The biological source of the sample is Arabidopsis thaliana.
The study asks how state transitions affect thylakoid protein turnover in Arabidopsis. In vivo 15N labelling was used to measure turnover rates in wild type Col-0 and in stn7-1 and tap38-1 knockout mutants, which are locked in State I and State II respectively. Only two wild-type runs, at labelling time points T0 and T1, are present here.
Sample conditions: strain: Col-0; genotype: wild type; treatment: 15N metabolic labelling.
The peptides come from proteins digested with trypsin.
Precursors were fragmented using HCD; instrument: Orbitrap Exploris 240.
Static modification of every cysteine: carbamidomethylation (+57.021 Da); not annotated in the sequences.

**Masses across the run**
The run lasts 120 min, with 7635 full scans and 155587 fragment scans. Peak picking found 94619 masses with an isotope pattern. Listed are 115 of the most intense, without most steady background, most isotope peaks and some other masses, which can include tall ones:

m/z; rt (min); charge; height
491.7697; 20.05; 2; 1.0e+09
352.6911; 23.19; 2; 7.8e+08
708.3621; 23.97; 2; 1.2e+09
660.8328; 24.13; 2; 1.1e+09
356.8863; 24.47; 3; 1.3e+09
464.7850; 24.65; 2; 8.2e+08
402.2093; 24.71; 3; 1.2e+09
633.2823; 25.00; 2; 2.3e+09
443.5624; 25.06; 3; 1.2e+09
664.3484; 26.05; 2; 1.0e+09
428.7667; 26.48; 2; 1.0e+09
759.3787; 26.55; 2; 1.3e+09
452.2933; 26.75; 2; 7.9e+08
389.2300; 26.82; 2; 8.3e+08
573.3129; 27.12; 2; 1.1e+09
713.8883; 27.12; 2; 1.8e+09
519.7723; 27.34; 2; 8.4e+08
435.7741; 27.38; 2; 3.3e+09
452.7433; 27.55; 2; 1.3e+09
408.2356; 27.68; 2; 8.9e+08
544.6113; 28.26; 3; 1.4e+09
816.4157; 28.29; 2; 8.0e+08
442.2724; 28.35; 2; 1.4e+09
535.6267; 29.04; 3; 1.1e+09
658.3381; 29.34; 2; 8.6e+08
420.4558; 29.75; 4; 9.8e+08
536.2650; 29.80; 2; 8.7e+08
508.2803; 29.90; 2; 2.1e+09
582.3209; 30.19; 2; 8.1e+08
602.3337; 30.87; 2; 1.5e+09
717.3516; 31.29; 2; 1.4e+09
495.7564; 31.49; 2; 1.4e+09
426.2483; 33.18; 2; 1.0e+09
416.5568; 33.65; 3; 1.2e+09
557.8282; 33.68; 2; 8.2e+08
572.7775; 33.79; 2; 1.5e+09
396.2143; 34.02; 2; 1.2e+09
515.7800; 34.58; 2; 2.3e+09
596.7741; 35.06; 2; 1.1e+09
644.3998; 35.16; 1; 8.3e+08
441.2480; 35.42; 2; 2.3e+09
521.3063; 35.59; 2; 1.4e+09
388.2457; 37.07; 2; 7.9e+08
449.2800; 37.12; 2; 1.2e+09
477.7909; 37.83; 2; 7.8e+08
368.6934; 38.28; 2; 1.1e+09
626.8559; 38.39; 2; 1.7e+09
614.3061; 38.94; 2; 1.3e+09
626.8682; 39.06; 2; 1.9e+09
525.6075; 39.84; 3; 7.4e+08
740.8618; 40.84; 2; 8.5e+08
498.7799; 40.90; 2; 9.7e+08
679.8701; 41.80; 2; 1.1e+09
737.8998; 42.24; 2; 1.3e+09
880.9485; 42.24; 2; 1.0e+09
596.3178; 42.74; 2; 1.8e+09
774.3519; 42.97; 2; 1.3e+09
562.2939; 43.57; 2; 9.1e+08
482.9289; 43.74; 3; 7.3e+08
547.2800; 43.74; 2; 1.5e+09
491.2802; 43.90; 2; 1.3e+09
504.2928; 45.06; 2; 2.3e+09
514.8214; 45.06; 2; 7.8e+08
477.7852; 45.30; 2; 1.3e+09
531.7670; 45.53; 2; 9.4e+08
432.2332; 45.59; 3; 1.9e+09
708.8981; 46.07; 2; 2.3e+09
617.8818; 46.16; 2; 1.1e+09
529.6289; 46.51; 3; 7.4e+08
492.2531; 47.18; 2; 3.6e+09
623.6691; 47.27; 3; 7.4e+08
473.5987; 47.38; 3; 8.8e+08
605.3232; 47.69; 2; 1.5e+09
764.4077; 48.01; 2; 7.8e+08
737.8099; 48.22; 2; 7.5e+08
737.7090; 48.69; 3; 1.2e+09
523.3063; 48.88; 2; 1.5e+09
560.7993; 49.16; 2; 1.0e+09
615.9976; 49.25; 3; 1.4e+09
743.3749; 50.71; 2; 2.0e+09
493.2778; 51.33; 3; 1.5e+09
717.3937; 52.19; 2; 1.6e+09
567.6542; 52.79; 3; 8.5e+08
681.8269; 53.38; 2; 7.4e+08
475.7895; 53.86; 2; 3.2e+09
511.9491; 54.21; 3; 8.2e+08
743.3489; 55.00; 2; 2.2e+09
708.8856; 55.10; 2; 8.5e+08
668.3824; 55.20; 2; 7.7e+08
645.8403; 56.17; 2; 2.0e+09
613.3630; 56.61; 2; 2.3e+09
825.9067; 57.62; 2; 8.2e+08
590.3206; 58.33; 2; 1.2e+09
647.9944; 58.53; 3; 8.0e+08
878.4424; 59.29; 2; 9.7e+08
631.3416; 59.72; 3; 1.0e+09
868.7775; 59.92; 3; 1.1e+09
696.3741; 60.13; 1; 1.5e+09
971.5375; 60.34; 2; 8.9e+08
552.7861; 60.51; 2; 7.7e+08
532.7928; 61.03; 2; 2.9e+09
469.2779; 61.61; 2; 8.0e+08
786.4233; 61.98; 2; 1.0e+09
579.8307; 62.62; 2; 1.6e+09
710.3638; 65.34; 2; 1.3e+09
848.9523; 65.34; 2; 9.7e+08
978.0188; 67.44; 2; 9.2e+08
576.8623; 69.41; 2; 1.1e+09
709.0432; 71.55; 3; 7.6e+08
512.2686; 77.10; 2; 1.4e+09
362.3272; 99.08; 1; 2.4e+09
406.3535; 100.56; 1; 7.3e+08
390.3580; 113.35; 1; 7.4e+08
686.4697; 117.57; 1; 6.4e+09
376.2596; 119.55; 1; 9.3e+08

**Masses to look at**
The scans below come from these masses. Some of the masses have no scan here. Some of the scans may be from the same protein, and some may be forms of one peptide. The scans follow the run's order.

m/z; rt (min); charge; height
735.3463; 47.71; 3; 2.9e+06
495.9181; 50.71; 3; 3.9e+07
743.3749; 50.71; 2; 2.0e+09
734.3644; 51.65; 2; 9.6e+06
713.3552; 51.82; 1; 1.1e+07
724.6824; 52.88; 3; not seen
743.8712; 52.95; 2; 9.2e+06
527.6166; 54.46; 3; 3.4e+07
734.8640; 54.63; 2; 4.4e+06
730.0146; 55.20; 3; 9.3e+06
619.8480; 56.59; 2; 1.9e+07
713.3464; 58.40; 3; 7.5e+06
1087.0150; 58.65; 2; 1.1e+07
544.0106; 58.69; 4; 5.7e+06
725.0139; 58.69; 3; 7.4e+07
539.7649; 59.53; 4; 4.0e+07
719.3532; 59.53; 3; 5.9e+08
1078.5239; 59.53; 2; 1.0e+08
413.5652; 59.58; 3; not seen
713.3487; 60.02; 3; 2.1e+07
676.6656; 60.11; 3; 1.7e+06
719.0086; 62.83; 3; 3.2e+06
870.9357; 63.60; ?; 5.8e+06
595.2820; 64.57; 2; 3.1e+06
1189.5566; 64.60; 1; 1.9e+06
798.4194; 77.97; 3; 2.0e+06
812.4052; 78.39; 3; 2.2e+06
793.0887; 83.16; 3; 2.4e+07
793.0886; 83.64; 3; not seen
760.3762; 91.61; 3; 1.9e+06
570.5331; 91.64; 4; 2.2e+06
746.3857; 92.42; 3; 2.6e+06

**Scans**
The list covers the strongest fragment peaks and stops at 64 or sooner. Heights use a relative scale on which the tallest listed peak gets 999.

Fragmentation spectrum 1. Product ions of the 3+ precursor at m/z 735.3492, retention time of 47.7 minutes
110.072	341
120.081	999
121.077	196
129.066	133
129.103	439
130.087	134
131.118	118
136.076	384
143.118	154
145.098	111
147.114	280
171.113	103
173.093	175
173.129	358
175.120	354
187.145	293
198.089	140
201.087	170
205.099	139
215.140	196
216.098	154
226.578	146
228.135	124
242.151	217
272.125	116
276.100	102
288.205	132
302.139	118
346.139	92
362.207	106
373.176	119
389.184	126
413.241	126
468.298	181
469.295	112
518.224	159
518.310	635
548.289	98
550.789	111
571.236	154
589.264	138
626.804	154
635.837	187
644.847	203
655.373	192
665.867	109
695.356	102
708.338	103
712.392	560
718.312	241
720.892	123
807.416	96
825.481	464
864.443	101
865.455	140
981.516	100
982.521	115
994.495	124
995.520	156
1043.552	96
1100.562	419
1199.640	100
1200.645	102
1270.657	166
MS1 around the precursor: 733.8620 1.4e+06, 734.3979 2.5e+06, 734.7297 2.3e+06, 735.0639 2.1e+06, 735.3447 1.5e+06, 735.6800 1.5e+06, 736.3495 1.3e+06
Fragment annotation:
ion	m/z
y1	175.120
y4	518.310
y5	655.373
y6	712.392
y7	825.481
y7 2+	413.241
y8	1043.552
y9	1100.562
y9 2+	550.789
y10	1199.640
y11	1270.657
y11 2+	635.837
y13 2+	720.892
b2	129.066
b3	216.098
y6-NH3	695.356
b3-H2O	198.089
internal GI-CO	143.118
internal GI	171.113
internal AVG	228.135
internal GIA	242.151
internal GW[Dioxidation]	276.100
internal GW[Dioxidation]L	389.184
immonium H	110.072
immonium F	120.081
y10 iso1	1200.645
Top hit: AGSM[Oxidation]DNGDGIAVGW[Dioxidation]LGHPVFR (fairly confident, 90%)

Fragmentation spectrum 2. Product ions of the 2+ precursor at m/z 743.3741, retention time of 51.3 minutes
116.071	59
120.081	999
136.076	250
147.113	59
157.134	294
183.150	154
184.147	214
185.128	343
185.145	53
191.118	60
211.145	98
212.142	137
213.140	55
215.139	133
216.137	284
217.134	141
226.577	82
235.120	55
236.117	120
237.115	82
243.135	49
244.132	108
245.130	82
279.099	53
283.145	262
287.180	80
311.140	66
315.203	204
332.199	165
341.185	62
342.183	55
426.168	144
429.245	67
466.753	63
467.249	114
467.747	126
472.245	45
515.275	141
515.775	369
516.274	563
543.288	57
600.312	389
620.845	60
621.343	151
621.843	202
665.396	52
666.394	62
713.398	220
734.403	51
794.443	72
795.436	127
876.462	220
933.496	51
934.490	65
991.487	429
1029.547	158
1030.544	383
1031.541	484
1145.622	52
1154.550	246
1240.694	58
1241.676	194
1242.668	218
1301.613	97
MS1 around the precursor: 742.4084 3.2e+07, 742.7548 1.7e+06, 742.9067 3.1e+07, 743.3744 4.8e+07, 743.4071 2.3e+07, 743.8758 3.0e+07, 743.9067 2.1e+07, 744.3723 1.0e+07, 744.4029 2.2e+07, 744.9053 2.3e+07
Fragment annotation:
ion	m/z
y1	147.113
y3	315.203
y4	429.245
y5	543.288
y6	600.312
y7	713.398
y8	876.462
y9	991.487
y10	1154.550
y11	1301.613
b2	185.128
b3	332.199
a2	157.134
internal FYD	426.168
immonium F	120.081
immonium Y	136.076
Top hit: LAFYDYIGNNPAK (confident, 99%)

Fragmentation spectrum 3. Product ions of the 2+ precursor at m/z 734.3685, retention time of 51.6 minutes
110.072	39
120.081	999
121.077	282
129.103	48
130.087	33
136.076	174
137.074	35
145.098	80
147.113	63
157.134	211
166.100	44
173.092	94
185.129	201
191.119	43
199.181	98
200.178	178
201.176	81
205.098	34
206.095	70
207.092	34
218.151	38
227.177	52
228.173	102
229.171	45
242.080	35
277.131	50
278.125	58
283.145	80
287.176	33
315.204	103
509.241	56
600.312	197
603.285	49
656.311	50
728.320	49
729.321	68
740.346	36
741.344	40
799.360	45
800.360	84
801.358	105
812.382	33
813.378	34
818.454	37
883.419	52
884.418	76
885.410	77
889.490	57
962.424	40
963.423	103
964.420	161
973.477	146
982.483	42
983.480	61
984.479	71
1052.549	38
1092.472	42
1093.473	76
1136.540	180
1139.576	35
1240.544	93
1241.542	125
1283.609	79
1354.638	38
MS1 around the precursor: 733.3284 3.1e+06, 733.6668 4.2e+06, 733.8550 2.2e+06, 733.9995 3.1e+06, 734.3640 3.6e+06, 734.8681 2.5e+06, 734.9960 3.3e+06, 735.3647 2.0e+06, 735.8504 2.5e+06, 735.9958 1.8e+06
Relative to scan 2, the neutral mass is about 18.01 Da lighter. The peaks in common include that scan's b2, y1, y3 and y6. Moved by the same mass: that scan's y9 to 973.477, y10 to 1136.540, y11 to 1283.609.
Fragment annotation:
ion	m/z
y1	147.113
y2	218.151
y3	315.204
y6	600.312
y9	973.477
y10	1136.540
y11	1283.609
y12	1354.638
b2	185.129
y1-H2O	129.103
y1-NH3	130.087
a2	157.134
immonium F	120.081
immonium Y	136.076
Top hit: LAFYD[Dehydrated]YIGNNPAK (fairly confident, 85%); else something unlisted (doubtful, 15%)

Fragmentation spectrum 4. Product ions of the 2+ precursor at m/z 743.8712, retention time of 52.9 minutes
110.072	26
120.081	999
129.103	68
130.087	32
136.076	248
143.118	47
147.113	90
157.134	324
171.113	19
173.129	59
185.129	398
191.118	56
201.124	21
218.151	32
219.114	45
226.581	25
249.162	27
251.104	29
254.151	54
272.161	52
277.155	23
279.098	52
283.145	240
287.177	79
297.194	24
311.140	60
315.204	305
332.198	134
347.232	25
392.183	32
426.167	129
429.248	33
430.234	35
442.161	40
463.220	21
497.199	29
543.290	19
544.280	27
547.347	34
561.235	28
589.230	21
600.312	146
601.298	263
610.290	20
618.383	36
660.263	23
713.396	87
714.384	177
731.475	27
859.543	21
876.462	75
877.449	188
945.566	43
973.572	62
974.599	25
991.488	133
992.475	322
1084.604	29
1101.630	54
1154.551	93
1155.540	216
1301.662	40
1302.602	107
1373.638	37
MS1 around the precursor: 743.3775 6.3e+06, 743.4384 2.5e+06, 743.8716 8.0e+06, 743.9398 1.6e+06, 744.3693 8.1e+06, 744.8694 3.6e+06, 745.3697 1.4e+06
Compared with scan 2, this peptide measures about 0.99 Da heavier. Recurring here: scan 2's b2, b3, y1 and y3. Shifted by that mass: that scan's y4 to 430.234, y5 to 544.280, y6 to 601.298, y7 to 714.384, y8 to 877.449.
Fragment annotation:
ion	m/z
y1	147.113
y2	218.151
y3	315.204
y4	430.234
y5	544.280
y6	601.298
y7	714.384
y8	877.449
y9	992.475
y10	1155.540
y11	1302.602
y12	1373.638
b2	185.129
b3	332.198
b5	610.290
y1-H2O	129.103
y1-NH3	130.087
y2-NH3	201.124
y3-H2O	297.194
a2	157.134
internal IG-CO	143.118
internal IG	171.113
internal AF-CO	191.118
internal AF	219.114
internal YI-CO	249.162
internal YD-CO	251.104
internal YI	277.155
internal YD	279.098
internal FY-CO	283.145
internal FY	311.140
internal DYI	392.183
internal FYD	426.167
internal YDY	442.161
internal FYDY	589.230
immonium F	120.081
immonium Y	136.076
Top hit: LAFYDYIGNN[Deamidated]PAK (tentative, 50%); else LAFYDYIGN[Deamidated]NPAK (tentative, 40%)

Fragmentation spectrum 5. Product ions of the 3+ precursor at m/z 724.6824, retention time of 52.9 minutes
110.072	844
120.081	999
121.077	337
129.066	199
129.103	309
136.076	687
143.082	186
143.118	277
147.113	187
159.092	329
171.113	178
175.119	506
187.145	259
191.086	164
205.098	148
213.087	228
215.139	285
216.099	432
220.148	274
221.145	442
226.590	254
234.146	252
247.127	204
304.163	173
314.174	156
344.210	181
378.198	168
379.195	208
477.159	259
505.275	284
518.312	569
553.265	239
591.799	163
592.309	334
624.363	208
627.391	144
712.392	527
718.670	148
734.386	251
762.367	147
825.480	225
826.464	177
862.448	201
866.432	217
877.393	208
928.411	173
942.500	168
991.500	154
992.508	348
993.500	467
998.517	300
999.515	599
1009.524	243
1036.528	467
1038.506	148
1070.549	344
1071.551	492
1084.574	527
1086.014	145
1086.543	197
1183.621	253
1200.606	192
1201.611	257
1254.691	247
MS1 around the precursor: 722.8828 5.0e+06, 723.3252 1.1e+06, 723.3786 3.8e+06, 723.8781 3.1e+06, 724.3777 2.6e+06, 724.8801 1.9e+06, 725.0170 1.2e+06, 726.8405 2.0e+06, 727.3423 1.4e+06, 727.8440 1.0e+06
Fragment annotation:
ion	m/z
y1	175.119
y4	518.312
y6	712.392
y7	825.480
y9	1084.574
y11	1254.691
b2	129.066
b3	216.099
immonium H	110.072
immonium F	120.081
immonium W	159.092
Top hit: AGSMDNGDGIAVGW[Oxidation]LGHPVFR (tentative, 40%); else something unlisted (tentative, 60%)

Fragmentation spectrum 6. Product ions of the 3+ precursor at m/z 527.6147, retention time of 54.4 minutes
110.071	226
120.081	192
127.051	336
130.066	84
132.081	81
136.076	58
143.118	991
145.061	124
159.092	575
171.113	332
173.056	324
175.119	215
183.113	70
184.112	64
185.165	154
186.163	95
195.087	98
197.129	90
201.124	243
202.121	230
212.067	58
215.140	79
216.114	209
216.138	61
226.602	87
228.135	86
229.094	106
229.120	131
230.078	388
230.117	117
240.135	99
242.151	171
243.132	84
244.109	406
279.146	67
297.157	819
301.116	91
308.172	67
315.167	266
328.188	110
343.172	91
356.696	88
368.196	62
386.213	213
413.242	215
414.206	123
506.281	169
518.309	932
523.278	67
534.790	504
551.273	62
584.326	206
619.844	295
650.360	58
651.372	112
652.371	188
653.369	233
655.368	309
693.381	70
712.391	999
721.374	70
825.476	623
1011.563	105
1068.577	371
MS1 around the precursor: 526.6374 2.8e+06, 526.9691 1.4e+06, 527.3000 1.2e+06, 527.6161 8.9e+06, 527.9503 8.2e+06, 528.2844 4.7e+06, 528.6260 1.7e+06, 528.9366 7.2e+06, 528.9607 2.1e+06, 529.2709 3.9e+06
Against scan 1, the neutral mass is about 623.20 Da lighter. The peaks in common include that scan's y1, y4, y5, y6, y7 and y7 2+.
Fragment annotation:
ion	m/z
y1	175.119
y4	518.309
y5	655.368
y5 2+	328.188
y6	712.391
y6 2+	356.696
y7	825.476
y7 2+	413.242
y8	1011.563
y8 2+	506.281
y9	1068.577
y9 2+	534.790
y10 2+	584.326
y11 2+	619.844
b2	173.056
b3	230.078
b3-H2O	212.067
a2	145.061
internal GI-CO	143.118
internal GI	171.113
internal GH	195.087
internal PV	197.129
internal GW-CO	216.114
internal AVG	228.135
internal GIA	242.151
internal GW	244.109
internal LGH	308.172
immonium H	110.071
immonium F	120.081
immonium W	159.092
Top hit: GDGIAVGWLGHPVFR (confident, 99%)

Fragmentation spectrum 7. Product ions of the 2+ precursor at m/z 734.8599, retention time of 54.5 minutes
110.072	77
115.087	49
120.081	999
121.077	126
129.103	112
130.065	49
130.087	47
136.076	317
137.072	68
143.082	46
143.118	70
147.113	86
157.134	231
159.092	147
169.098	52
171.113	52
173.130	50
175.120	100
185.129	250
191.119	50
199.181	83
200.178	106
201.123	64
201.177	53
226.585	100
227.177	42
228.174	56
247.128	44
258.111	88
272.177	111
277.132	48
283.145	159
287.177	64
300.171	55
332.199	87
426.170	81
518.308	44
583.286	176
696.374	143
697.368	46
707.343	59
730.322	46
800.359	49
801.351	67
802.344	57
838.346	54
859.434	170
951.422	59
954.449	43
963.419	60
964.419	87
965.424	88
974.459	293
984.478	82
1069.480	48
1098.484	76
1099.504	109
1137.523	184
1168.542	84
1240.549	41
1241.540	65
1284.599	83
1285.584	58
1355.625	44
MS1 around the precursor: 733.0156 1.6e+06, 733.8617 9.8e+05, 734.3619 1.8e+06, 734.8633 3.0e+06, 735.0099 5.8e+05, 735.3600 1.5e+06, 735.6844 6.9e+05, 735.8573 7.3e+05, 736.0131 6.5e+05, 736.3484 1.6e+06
Fragment annotation:
ion	m/z
y1	147.113
y6	583.286
y7	696.374
y8	859.434
y9	974.459
y10	1137.523
y11	1284.599
y12	1355.625
b2	185.129
b3	332.199
y1-H2O	129.103
y1-NH3	130.087
y2-NH3	201.123
a2	157.134
internal IG-CO	143.118
internal PA	169.098
internal IG	171.113
internal FYD	426.170
immonium F	120.081
immonium Y	136.076
Top hit: LAFYDYIGN[Ammonia-loss]NPAK (doubtful, 35%); else LAFYDYIGNN[Ammonia-loss]PAK (doubtful, 35%); else something unlisted (doubtful, 30%)

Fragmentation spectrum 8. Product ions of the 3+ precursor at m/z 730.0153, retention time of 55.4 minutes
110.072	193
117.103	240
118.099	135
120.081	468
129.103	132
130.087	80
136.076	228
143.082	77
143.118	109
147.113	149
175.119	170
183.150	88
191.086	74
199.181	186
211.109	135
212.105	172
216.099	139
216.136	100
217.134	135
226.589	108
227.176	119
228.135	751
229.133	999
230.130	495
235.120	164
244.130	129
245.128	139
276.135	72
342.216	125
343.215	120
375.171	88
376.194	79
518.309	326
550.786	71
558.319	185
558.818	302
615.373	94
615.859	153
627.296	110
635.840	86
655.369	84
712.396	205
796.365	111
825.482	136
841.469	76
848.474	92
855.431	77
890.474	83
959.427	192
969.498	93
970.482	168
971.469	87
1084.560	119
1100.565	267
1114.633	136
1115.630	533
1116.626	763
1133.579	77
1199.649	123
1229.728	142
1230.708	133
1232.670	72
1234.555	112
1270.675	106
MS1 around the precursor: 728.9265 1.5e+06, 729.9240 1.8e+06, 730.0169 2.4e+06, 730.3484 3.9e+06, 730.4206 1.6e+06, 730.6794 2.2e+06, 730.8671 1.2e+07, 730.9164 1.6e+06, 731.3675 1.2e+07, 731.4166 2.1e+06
Fragment annotation:
ion	m/z
y1	175.119
y4	518.309
y5	655.369
y6	712.396
y7	825.482
y9	1100.565
y9 2+	550.786
y10	1199.649
y11	1270.675
y11 2+	635.840
b3	216.099
y16-NH3 2+	855.431
internal AVG	228.135
immonium H	110.072
immonium F	120.081
Top hit: AGSMDNGDGIAVGW[Dioxidation]LGHPVFR (tentative, 40%); else something unlisted (tentative, 60%)

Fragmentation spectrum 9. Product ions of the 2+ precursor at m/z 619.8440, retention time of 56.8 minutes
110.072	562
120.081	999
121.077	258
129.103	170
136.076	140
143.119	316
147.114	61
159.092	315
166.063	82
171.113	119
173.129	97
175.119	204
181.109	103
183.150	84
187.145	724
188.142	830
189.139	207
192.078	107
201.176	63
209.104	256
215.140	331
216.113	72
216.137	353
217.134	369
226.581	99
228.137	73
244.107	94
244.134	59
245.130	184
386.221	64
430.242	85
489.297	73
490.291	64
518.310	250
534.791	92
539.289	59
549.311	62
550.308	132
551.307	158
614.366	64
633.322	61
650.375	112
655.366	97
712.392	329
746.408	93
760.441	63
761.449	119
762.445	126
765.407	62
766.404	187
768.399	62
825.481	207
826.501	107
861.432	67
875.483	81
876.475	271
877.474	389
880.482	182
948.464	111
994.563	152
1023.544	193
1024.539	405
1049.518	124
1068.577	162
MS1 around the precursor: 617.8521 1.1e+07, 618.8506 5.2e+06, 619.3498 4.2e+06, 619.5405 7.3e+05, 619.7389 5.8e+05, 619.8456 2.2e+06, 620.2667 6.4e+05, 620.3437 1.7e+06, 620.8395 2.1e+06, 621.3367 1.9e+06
Compared with scan 6, the neutral mass is about 342.15 Da lighter. Recurring here: that scan's y1, y4, y5, y6, y7, y9 and y9 2+.
Fragment annotation:
ion	m/z
y1	175.119
y4	518.310
y5	655.366
y6	712.392
y7	825.481
y9	1068.577
y9 2+	534.791
b2	171.113
b3	228.137
a2	143.119
immonium H	110.072
immonium F	120.081
immonium W	159.092
Top hit: AVGWLGHPVFR (confident, 99%)

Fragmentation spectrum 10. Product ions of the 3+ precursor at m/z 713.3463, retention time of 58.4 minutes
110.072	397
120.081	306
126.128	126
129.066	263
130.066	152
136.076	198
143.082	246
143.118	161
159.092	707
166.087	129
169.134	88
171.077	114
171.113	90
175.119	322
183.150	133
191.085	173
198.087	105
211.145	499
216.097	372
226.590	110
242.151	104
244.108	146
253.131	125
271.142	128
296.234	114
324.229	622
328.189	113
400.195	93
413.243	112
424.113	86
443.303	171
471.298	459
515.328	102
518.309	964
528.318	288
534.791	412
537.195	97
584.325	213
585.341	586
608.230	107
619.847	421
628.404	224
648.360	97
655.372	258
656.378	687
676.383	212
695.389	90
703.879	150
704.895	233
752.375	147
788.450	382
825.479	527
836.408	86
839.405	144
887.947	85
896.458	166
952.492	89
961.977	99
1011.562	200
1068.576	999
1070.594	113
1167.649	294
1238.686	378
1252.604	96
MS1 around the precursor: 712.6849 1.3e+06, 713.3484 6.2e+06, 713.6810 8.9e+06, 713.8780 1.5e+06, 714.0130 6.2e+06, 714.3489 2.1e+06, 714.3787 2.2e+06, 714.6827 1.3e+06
Fragment annotation:
ion	m/z
y1	175.119
y4	518.309
y5	655.372
y5 2+	328.189
y7	825.479
y7 2+	413.243
y8	1011.562
y9	1068.576
y9 2+	534.791
y10	1167.649
y10 2+	584.325
y11	1238.686
y11 2+	619.847
y12 2+	676.383
y13 2+	704.895
y17 2+	896.458
y18 2+	961.977
b2	129.066
b3	216.097
y17-NH3 2+	887.947
b3-H2O	198.087
internal GI-CO	143.118
internal GI	171.113
internal GIA	242.151
internal GW	244.108
immonium H	110.072
immonium F	120.081
immonium W	159.092
Top hit: AGSMDNGD[Dehydrated]GIAVGWLGHPVFR (tentative, 45%); else AGSMD[Dehydrated]NGDGIAVGWLGHPVFR (tentative, 40%); else something unlisted (doubtful, 15%)

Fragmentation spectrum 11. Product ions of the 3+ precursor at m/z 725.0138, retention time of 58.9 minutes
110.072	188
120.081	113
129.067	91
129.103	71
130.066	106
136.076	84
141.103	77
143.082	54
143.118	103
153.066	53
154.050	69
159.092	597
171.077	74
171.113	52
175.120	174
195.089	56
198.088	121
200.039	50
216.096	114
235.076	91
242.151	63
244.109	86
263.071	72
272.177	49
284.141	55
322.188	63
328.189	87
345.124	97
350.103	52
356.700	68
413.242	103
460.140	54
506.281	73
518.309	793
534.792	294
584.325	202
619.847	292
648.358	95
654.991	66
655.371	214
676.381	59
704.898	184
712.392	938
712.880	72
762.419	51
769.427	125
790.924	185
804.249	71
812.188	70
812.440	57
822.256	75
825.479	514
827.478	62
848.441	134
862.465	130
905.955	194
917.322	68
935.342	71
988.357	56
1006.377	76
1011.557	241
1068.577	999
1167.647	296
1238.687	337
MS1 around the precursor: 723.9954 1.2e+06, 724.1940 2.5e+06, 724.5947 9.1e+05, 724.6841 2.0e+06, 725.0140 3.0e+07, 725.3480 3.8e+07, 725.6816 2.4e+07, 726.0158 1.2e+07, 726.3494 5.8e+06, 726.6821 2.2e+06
Relative to scan 1, the neutral mass is about 31.01 Da lighter. Shared peaks include that scan's b2, b3, y1, y4, y5, y6, y7 and y7 2+.
Fragment annotation:
ion	m/z
y1	175.120
y2	322.188
y4	518.309
y5	655.371
y5 2+	328.189
y6	712.392
y6 2+	356.700
y7	825.479
y7 2+	413.242
y8	1011.557
y8 2+	506.281
y9	1068.577
y9 2+	534.792
y10	1167.647
y10 2+	584.325
y11	1238.687
y11 2+	619.847
y12 2+	676.381
y13 2+	704.898
y14 2+	762.419
y15 2+	790.924
y16 2+	848.441
y17 2+	905.955
b2	129.067
b3	216.096
b9	822.256
b10	935.342
b11	1006.377
b3-H2O	198.088
b4-H2O	345.124
b9-H2O	804.249
internal GI-CO	143.118
internal GI	171.113
internal GH	195.089
internal SM[Oxidation]	235.076
internal GIA	242.151
internal GW	244.109
internal M[Oxidation]D	263.071
internal SM[Oxidation]D	350.103
immonium H	110.072
immonium F	120.081
immonium W	159.092
Top hit: AGSM[Oxidation]DN[Deamidated]GDGIAVGWLGHPVFR (confident, 99%)

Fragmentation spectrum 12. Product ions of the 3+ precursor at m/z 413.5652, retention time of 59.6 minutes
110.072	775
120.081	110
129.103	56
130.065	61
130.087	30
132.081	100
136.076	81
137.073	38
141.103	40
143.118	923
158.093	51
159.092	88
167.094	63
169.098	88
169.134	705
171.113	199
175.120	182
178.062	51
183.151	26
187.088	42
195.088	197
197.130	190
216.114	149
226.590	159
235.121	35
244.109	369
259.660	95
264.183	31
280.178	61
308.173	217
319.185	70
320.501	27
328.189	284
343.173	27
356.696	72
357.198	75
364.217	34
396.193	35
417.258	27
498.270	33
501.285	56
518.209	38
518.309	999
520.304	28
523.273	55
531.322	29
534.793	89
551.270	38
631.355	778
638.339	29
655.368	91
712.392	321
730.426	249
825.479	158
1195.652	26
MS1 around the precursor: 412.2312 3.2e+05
The same neutral mass as scan 9, in a different charge state, but 3 min later. The peaks in common include scan 9's b2, y1, y4, y5, y6, y7 and y9 2+.
Fragment annotation:
ion	m/z
y1	175.120
y4	518.309
y4 2+	259.660
y5	655.368
y5 2+	328.189
y6	712.392
y6 2+	356.696
y7	825.479
y9 2+	534.793
b2	171.113
y1-NH3	158.093
y4-NH3	501.285
y5-NH3	638.339
a2	143.118
internal GH-CO	167.094
internal PV-CO	169.134
internal GH	195.088
internal PV	197.130
internal GW-CO	216.114
internal HP	235.121
internal GW	244.109
internal LGH	308.173
immonium H	110.072
immonium F	120.081
immonium W	159.092
Top hit: AVGWLGHPVFR (confident, 99%)

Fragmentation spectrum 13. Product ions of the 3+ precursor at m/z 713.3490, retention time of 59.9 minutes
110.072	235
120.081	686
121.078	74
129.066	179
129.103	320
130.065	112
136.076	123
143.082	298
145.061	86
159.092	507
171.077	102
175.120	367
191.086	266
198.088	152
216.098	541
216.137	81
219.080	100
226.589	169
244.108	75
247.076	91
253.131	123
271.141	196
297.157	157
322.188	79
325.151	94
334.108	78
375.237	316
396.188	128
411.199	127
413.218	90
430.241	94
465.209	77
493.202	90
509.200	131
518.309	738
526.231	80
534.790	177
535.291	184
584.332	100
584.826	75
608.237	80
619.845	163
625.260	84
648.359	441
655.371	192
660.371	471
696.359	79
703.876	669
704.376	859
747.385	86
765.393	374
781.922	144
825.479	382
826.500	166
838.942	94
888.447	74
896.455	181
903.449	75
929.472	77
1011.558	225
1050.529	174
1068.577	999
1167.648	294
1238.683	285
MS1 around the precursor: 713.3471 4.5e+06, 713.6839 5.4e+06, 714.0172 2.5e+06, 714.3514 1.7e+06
Relative to scan 6, this peptide measures about 557.20 Da heavier. The peaks in common include scan 6's y4, y5, y7, y8, y9, y9 2+, y10 2+ and y11 2+.
Fragment annotation:
ion	m/z
y1	175.120
y2	322.188
y4	518.309
y5	655.371
y7	825.479
y8	1011.558
y9	1068.577
y9 2+	534.790
y10	1167.648
y10 2+	584.332
y11	1238.683
y11 2+	619.845
y15 2+	781.922
y16 2+	838.942
y17 2+	896.455
b2	129.066
b3	216.098
b3-H2O	198.088
internal GS	145.061
internal SM-CO	191.086
internal SM	219.080
internal GW	244.108
internal MD	247.076
internal GD[Dehydrated]GI	325.151
internal SMD	334.108
immonium H	110.072
immonium F	120.081
immonium W	159.092
y9 2+ iso1	535.291
Top hit: AGSMDNGD[Dehydrated]GIAVGWLGHPVFR (fairly confident, 85%); else something unlisted (doubtful, 15%)

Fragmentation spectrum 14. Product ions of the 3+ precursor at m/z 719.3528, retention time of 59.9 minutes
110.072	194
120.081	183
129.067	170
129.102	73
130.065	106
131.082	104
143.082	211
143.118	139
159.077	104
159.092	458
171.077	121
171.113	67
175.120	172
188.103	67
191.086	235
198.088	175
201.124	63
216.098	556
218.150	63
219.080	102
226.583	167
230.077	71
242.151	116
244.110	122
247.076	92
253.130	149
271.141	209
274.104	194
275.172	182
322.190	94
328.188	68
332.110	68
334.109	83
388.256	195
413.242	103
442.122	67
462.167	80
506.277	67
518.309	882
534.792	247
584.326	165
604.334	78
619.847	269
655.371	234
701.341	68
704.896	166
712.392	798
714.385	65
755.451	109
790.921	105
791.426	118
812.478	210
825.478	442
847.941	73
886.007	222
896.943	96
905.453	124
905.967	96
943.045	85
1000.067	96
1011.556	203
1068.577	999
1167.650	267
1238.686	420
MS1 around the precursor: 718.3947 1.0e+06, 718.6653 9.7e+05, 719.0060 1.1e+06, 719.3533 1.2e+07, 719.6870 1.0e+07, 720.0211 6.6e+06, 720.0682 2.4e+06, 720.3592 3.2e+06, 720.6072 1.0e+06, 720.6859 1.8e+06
Compared with scan 13, the neutral mass is about 18.01 Da heavier. Recurring here: that scan's y7, y8, y9, y9 2+, y10, y10 2+, y11 and y11 2+. Shifted by that mass, divided by the ion's charge: that scan's y15 2+ to 790.921, y16 2+ to 847.941, y17 2+ to 905.453.
Fragment annotation:
ion	m/z
y1	175.120
y2	322.190
y4	518.309
y5	655.371
y5 2+	328.188
y6	712.392
y7	825.478
y7 2+	413.242
y8	1011.556
y8 2+	506.277
y9	1068.577
y9 2+	534.792
y10	1167.650
y10 2+	584.326
y11	1238.686
y11 2+	619.847
y13 2+	704.896
y15 2+	790.921
y16 2+	847.941
y17 2+	905.453
b2	129.067
b3	216.098
b5	462.167
y17-NH3 2+	896.943
b3-H2O	198.088
a3	188.103
internal GI-CO	143.118
internal GI	171.113
internal SM-CO	191.086
internal SM	219.080
internal DN	230.077
internal GIA	242.151
internal GW	244.110
internal MD	247.076
internal SMD	334.109
immonium H	110.072
immonium F	120.081
immonium W	159.092
y15 2+ iso1	791.426
Top hit: AGSMDNGDGIAVGWLGHPVFR (confident, 99%)

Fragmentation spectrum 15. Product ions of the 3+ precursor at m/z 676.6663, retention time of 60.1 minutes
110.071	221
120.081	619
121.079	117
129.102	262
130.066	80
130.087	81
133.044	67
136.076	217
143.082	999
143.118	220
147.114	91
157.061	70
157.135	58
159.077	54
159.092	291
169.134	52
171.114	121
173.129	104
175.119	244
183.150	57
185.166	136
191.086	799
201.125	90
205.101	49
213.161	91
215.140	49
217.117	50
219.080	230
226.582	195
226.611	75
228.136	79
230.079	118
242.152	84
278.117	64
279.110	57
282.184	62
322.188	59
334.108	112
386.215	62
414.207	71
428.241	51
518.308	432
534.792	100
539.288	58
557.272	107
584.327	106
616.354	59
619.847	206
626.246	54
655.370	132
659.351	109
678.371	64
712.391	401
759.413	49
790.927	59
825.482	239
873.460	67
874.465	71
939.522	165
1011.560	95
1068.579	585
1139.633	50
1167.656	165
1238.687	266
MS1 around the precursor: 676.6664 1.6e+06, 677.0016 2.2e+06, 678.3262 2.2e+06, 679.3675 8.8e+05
Relative to scan 14, this peptide measures about 128.06 Da lighter. Recurring here: scan 14's y8, y9, y9 2+, y10, y10 2+, y11, y11 2+ and y15 2+. Shifted by that mass: that scan's b5 to 334.108 (b3 here).
Fragment annotation:
ion	m/z
y1	175.119
y2	322.188
y4	518.308
y5	655.370
y6	712.391
y7	825.482
y8	1011.560
y9	1068.579
y9 2+	534.792
y10	1167.656
y10 2+	584.327
y11	1238.687
y11 2+	619.847
y15 2+	790.927
b2	219.080
b3	334.108
a2	191.086
internal GI-CO	143.118
internal GI	171.114
internal AVG	228.136
internal DN	230.079
internal GIA	242.152
immonium H	110.071
immonium F	120.081
immonium W	159.092
Top hit: SMDNGDGIAVGWLGHPVFR (confident, 99%)

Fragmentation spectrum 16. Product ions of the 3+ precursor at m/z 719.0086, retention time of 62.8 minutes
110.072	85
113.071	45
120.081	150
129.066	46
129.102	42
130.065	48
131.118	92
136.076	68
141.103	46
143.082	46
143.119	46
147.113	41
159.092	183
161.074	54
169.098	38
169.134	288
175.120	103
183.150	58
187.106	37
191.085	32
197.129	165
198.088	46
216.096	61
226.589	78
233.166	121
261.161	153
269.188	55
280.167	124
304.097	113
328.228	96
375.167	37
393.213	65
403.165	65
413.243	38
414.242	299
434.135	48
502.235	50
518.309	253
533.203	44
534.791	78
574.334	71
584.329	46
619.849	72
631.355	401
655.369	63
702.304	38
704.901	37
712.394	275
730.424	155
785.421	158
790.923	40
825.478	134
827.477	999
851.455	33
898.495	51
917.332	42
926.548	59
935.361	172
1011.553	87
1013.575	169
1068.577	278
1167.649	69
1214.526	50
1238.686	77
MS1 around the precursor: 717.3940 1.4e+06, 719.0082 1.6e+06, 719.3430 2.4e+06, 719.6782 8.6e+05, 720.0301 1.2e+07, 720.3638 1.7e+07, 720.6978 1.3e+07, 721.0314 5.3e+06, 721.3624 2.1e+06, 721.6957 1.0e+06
Relative to scan 14, the neutral mass is about 1.03 Da lighter. Shared peaks include that scan's y9, y9 2+, y10, y10 2+, y11, y11 2+, y13 2+ and y15 2+.
Fragment annotation:
ion	m/z
y1	175.120
y4	518.309
y5	655.369
y6	712.394
y7	825.478
y7 2+	413.243
y8	1011.553
y9	1068.577
y9 2+	534.791
y10	1167.649
y10 2+	584.329
y11	1238.686
y11 2+	619.849
y13 2+	704.901
y15 2+	790.923
b2	129.066
b3	216.096
b10	917.332
b3-H2O	198.088
immonium H	110.072
immonium F	120.081
immonium W	159.092
Top hit: AGSM[Oxidation]DN[Ammonia-loss]GDGIAVGWLGHPVFR (leaning, 70%); else something unlisted (doubtful, 30%)

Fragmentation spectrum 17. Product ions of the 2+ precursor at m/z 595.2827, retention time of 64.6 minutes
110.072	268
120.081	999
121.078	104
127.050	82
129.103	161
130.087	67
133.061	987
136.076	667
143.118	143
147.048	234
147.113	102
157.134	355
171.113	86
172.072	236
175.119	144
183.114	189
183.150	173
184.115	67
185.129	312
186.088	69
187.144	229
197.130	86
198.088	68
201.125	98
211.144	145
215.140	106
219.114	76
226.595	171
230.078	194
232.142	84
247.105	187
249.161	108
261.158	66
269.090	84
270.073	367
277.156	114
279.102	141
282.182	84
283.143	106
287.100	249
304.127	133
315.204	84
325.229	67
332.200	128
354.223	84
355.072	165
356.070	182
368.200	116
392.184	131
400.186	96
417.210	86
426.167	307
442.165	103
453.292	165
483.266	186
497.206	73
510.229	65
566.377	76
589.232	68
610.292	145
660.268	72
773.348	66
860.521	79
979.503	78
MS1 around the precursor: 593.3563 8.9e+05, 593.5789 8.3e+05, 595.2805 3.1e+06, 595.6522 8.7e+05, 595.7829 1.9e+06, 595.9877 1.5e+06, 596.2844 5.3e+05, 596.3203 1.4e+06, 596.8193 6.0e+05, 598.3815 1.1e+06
Against scan 2, the neutral mass is about 296.18 Da lighter. Shared peaks include scan 2's b2 and b3. Shifted by that mass: scan 2's y4 to 133.061 (y1 here), y5 to 247.105 (y2 here), y6 to 304.127 (y3 here), y7 to 417.210 (y4 here).
Fragment annotation:
ion	m/z
y1	133.061
y2	247.105
y3	304.127
y4	417.210
b2	185.129
b3	332.200
b5	610.292
b6	773.348
y2-NH3	230.078
y3-NH3	287.100
y4-NH3	400.186
a2	157.134
internal IG-CO	143.118
internal IG	171.113
internal GN	172.072
internal AF	219.114
internal YI-CO	249.161
internal YI	277.156
internal DYI	392.184
internal FYD	426.167
internal YDY	442.165
internal AFYD	497.206
internal FYDY	589.232
immonium F	120.081
immonium Y	136.076
Top hit: LAFYDYIGNN (confident, 99%)

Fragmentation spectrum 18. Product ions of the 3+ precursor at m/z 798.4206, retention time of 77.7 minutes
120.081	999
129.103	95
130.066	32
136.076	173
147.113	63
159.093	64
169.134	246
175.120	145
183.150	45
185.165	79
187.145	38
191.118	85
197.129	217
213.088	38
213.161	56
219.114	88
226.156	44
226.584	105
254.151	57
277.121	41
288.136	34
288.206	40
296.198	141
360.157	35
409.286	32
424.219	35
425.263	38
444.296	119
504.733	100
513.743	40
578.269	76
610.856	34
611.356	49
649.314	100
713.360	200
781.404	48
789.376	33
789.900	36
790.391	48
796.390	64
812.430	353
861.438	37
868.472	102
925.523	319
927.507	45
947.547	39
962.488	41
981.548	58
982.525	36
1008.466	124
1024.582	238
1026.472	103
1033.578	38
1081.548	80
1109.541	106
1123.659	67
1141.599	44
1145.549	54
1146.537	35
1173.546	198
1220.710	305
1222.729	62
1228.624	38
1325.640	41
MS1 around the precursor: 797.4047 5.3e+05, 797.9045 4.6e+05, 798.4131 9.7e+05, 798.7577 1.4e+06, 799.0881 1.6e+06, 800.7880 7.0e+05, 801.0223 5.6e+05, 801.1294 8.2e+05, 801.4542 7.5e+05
Fragment annotation:
ion	m/z
y1	175.120
y4	444.296
y7	713.360
y8	812.430
y9	925.523
y10	1024.582
y11	1123.659
y12	1220.710
y12 2+	610.856
b5	649.314
b6	796.390
b8	1026.472
b8 2+	513.743
b9	1173.546
b8-H2O	1008.466
b8-H2O 2+	504.733
b9-CH4SO	1109.541
b9-H2O 2+	578.269
a9	1145.549
internal PV-CO	169.134
internal VL-CO	185.165
internal PV	197.129
internal VL	213.161
internal FE	277.121
internal PVV	296.198
internal PVVL	409.286
immonium F	120.081
y12 2+ iso1	611.356
Top hit: RM[Oxidation]PTFFETFPVVLVD[Dehydrated]GDGIVR (tentative, 45%); else RM[Oxidation]PTFFETFPVVLVDGD[Dehydrated]GIVR (tentative, 45%); else something unlisted (doubtful, 10%)

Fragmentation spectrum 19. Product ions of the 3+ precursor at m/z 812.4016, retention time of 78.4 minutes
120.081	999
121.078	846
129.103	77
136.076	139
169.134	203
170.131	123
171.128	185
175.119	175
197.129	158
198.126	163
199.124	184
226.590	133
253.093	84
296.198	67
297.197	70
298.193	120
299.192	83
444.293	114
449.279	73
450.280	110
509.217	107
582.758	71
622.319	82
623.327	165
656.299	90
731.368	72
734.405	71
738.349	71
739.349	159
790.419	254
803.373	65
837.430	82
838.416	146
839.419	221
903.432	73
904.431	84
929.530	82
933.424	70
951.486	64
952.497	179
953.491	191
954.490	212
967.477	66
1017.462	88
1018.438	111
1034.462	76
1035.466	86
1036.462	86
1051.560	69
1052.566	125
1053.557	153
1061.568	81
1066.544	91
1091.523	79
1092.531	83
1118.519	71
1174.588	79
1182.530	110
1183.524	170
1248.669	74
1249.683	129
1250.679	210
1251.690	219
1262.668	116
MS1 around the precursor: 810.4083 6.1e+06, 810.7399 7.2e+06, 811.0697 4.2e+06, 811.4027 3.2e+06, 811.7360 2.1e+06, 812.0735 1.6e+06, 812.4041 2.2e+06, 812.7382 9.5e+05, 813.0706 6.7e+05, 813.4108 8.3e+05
Fragment annotation:
ion	m/z
y1	175.119
y4	444.293
y9	967.477
y10	1066.544
y12	1262.668
y12-NH3 2+	623.327
immonium F	120.081
Top hit: RM[Oxidation]PTFFETFPVVLVDGDGIVR + an aluminium ion in place of three protons (+23.958 Da) (site open) (tentative, 40%); else something unlisted (tentative, 60%)

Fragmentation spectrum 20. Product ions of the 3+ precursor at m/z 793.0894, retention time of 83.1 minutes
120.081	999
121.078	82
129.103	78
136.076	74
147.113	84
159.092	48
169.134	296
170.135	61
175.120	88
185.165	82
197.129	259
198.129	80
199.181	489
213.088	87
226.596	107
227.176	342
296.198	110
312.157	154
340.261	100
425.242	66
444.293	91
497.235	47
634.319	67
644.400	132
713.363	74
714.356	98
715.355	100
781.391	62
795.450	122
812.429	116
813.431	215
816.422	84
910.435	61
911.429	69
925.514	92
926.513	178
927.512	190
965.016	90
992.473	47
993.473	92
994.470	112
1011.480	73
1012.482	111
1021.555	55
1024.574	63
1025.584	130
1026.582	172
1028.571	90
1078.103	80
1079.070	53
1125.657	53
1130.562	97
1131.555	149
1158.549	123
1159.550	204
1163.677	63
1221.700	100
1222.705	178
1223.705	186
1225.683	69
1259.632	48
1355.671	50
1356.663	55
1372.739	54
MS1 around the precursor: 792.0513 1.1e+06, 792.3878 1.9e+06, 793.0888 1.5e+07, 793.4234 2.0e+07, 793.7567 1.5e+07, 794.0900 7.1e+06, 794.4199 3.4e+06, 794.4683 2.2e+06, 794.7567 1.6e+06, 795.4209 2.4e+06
Fragment annotation:
ion	m/z
y1	175.120
y4	444.293
y7	713.363
y8	812.429
y9	925.514
y10	1024.574
b8-H2O	992.473
b8-NH3 2+	497.235
internal PVV	296.198
immonium F	120.081
Top hit: RMPTFFETFPVVLVD[Dehydrated]GDGIVR (doubtful, 20%); else RMPTFFETFPVVLVDGD[Dehydrated]GIVR (doubtful, 20%); else something unlisted (tentative, 60%)

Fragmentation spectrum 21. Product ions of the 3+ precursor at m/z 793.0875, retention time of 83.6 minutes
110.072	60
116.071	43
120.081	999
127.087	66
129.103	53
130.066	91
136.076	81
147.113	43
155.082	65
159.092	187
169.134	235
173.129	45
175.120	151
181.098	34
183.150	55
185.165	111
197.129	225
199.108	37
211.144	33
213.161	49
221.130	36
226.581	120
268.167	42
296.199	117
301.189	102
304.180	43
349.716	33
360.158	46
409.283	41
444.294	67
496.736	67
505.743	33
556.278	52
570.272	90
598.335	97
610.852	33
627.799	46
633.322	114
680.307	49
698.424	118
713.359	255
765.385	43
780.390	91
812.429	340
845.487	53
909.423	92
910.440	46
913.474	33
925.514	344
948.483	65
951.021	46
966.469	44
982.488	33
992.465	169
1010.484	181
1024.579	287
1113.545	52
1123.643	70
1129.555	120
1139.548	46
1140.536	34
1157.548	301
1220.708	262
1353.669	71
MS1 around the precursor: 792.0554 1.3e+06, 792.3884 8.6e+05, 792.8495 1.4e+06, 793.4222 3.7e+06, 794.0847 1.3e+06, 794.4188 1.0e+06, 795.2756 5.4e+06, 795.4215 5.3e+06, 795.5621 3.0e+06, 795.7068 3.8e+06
Fragment annotation:
ion	m/z
y1	175.120
y4	444.294
y6	598.335
y7	713.359
y8	812.429
y9	925.514
y10	1024.579
y11	1123.643
y12	1220.708
y12 2+	610.852
b5	633.322
b6	780.390
b7	909.423
b8	1010.484
b8 2+	505.743
b9	1157.548
b10 2+	627.799
b11	1353.669
b8-H2O	992.465
b8-H2O 2+	496.736
b9-H2O	1139.548
b9-NH3	1140.536
b9-H2O 2+	570.272
a8	982.488
a9	1129.555
internal PV-CO	169.134
internal PT-H2O	181.098
internal VL-CO	185.165
internal PV	197.129
internal PT	199.108
internal VL	213.161
internal PVV	296.199
internal PVVL	409.283
immonium F	120.081
Top hit: RMPTFFETFPVVLVDGD[Dehydrated]GIVR (fairly confident, 85%); else something unlisted (doubtful, 15%)

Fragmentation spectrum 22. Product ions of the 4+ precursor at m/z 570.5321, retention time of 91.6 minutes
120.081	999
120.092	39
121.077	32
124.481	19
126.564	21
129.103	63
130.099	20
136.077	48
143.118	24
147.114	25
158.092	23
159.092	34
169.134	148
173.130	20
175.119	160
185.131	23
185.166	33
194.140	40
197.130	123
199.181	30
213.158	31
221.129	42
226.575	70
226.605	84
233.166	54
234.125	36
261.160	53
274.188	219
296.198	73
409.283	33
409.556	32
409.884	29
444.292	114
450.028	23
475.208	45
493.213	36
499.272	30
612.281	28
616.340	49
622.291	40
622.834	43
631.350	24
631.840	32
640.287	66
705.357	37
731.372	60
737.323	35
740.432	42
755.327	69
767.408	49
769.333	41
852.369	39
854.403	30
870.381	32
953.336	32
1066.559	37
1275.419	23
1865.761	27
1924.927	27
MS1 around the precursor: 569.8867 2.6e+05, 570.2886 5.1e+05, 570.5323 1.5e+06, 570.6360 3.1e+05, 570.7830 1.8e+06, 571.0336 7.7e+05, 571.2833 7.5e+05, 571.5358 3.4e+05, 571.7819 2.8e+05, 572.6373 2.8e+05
Fragment annotation:
ion	m/z
y1	175.119
y2	274.188
y3 2+	194.140
y4	444.292
y7	755.327
y8	854.403
y10	1066.559
y12 2+	631.840
b4	493.213
b5	640.287
b6	769.333
b7	870.381
y1-NH3	158.092
y6-H2O	622.291
y7-H2O	737.323
y12-H2O 2+	622.834
b4-H2O	475.208
b7-H2O	852.369
internal PV-CO	169.134
internal VL-CO	185.166
internal PV	197.130
internal VL	213.158
internal PVV	296.198
internal PVVL	409.283
immonium F	120.081
Top hit: M[Oxidation]PTFFETFPVVLVDGDGIVR + an aluminium ion in place of three protons (+23.958 Da) (site open) (fairly confident, 90%)

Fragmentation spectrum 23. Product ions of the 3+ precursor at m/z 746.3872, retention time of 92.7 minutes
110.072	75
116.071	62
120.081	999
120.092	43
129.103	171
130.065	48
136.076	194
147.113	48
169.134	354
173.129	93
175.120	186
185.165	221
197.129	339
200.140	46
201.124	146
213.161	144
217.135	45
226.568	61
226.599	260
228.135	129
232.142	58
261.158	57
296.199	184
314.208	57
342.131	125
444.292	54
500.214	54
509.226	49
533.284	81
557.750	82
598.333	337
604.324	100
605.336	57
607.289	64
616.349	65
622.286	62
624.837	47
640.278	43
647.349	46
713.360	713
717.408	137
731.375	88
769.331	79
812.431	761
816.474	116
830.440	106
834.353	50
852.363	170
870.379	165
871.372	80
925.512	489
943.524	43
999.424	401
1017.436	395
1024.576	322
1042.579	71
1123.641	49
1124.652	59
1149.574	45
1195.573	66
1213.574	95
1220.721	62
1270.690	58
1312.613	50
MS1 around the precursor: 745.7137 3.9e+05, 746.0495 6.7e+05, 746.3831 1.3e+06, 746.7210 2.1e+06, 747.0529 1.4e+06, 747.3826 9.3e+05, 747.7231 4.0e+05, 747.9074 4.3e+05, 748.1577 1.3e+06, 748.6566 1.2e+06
Fragment annotation: -
Top hit: unassigned

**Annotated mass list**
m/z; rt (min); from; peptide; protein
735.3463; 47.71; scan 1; AGSM[Oxidation]DNGDGIAVGW[Dioxidation]LGHPVFR; psbB
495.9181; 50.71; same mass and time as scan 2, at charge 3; LAFYDYIGNNPAK; psbB
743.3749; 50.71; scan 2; LAFYDYIGNNPAK; psbB
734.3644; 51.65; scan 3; LAFYD[Dehydrated]YIGNNPAK; psbB
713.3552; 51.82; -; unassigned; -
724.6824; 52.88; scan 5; AGSMDNGDGIAVGW[Oxidation]LGHPVFR (only a guess); psbB, if the peptide is right
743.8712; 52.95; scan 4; LAFYDYIGNN[Deamidated]PAK (site uncertain); psbB
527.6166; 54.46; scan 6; GDGIAVGWLGHPVFR; psbB
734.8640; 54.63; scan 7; LAFYDYIGN[Ammonia-loss]NPAK (only a guess); psbB, if the peptide is right
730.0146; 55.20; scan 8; AGSMDNGDGIAVGW[Dioxidation]LGHPVFR (only a guess); psbB, if the peptide is right
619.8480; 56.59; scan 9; AVGWLGHPVFR; psbB
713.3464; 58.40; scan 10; AGSMDNGD[Dehydrated]GIAVGWLGHPVFR (site uncertain); psbB
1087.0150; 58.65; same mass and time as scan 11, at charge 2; AGSM[Oxidation]DN[Deamidated]GDGIAVGWLGHPVFR; psbB
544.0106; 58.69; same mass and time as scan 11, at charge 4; AGSM[Oxidation]DN[Deamidated]GDGIAVGWLGHPVFR; psbB
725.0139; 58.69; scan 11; AGSM[Oxidation]DN[Deamidated]GDGIAVGWLGHPVFR; psbB
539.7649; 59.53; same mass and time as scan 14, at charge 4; AGSMDNGDGIAVGWLGHPVFR; psbB
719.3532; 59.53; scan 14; AGSMDNGDGIAVGWLGHPVFR; psbB
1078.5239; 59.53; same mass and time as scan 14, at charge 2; AGSMDNGDGIAVGWLGHPVFR; psbB
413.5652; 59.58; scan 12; AVGWLGHPVFR; psbB
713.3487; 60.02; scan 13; AGSMDNGD[Dehydrated]GIAVGWLGHPVFR; psbB
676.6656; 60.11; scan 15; SMDNGDGIAVGWLGHPVFR; psbB
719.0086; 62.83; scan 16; AGSM[Oxidation]DN[Ammonia-loss]GDGIAVGWLGHPVFR (uncertain); psbB, if the peptide is right
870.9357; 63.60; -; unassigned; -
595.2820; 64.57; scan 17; LAFYDYIGNN; psbB
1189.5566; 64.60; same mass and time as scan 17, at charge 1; LAFYDYIGNN; psbB
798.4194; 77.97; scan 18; RM[Oxidation]PTFFETFPVVLVD[Dehydrated]GDGIVR (site uncertain); psbB
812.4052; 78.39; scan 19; RM[Oxidation]PTFFETFPVVLVDGDGIVR plus an aluminium ion in place of three protons (+23.958 Da), site not determined (only a guess); psbB, if the peptide is right
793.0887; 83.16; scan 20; RMPTFFETFPVVLVD[Dehydrated]GDGIVR (only a guess); psbB, if the peptide is right
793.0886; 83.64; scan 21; RMPTFFETFPVVLVDGD[Dehydrated]GIVR; psbB
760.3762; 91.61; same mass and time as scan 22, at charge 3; M[Oxidation]PTFFETFPVVLVDGDGIVR plus an aluminium ion in place of three protons (+23.958 Da), site not determined; psbB
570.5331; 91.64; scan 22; M[Oxidation]PTFFETFPVVLVDGDGIVR, carrying an aluminium ion in place of three protons (+23.958 Da) at an undetermined site; psbB
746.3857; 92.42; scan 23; unassigned; -

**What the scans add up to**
- Scans 1, 2, 3, 4, 6, 9, 10, 11, 12, 13, 14, 15, 17, 18, 21 and 22: 8 peptides of Photosystem II CP47 reaction center protein (psbB, P56777). These scans cover residues 309-321, 327-347 and 358-378 of its 508 residues. Scans 5, 7, 8, 16, 19 and 20 may belong here too.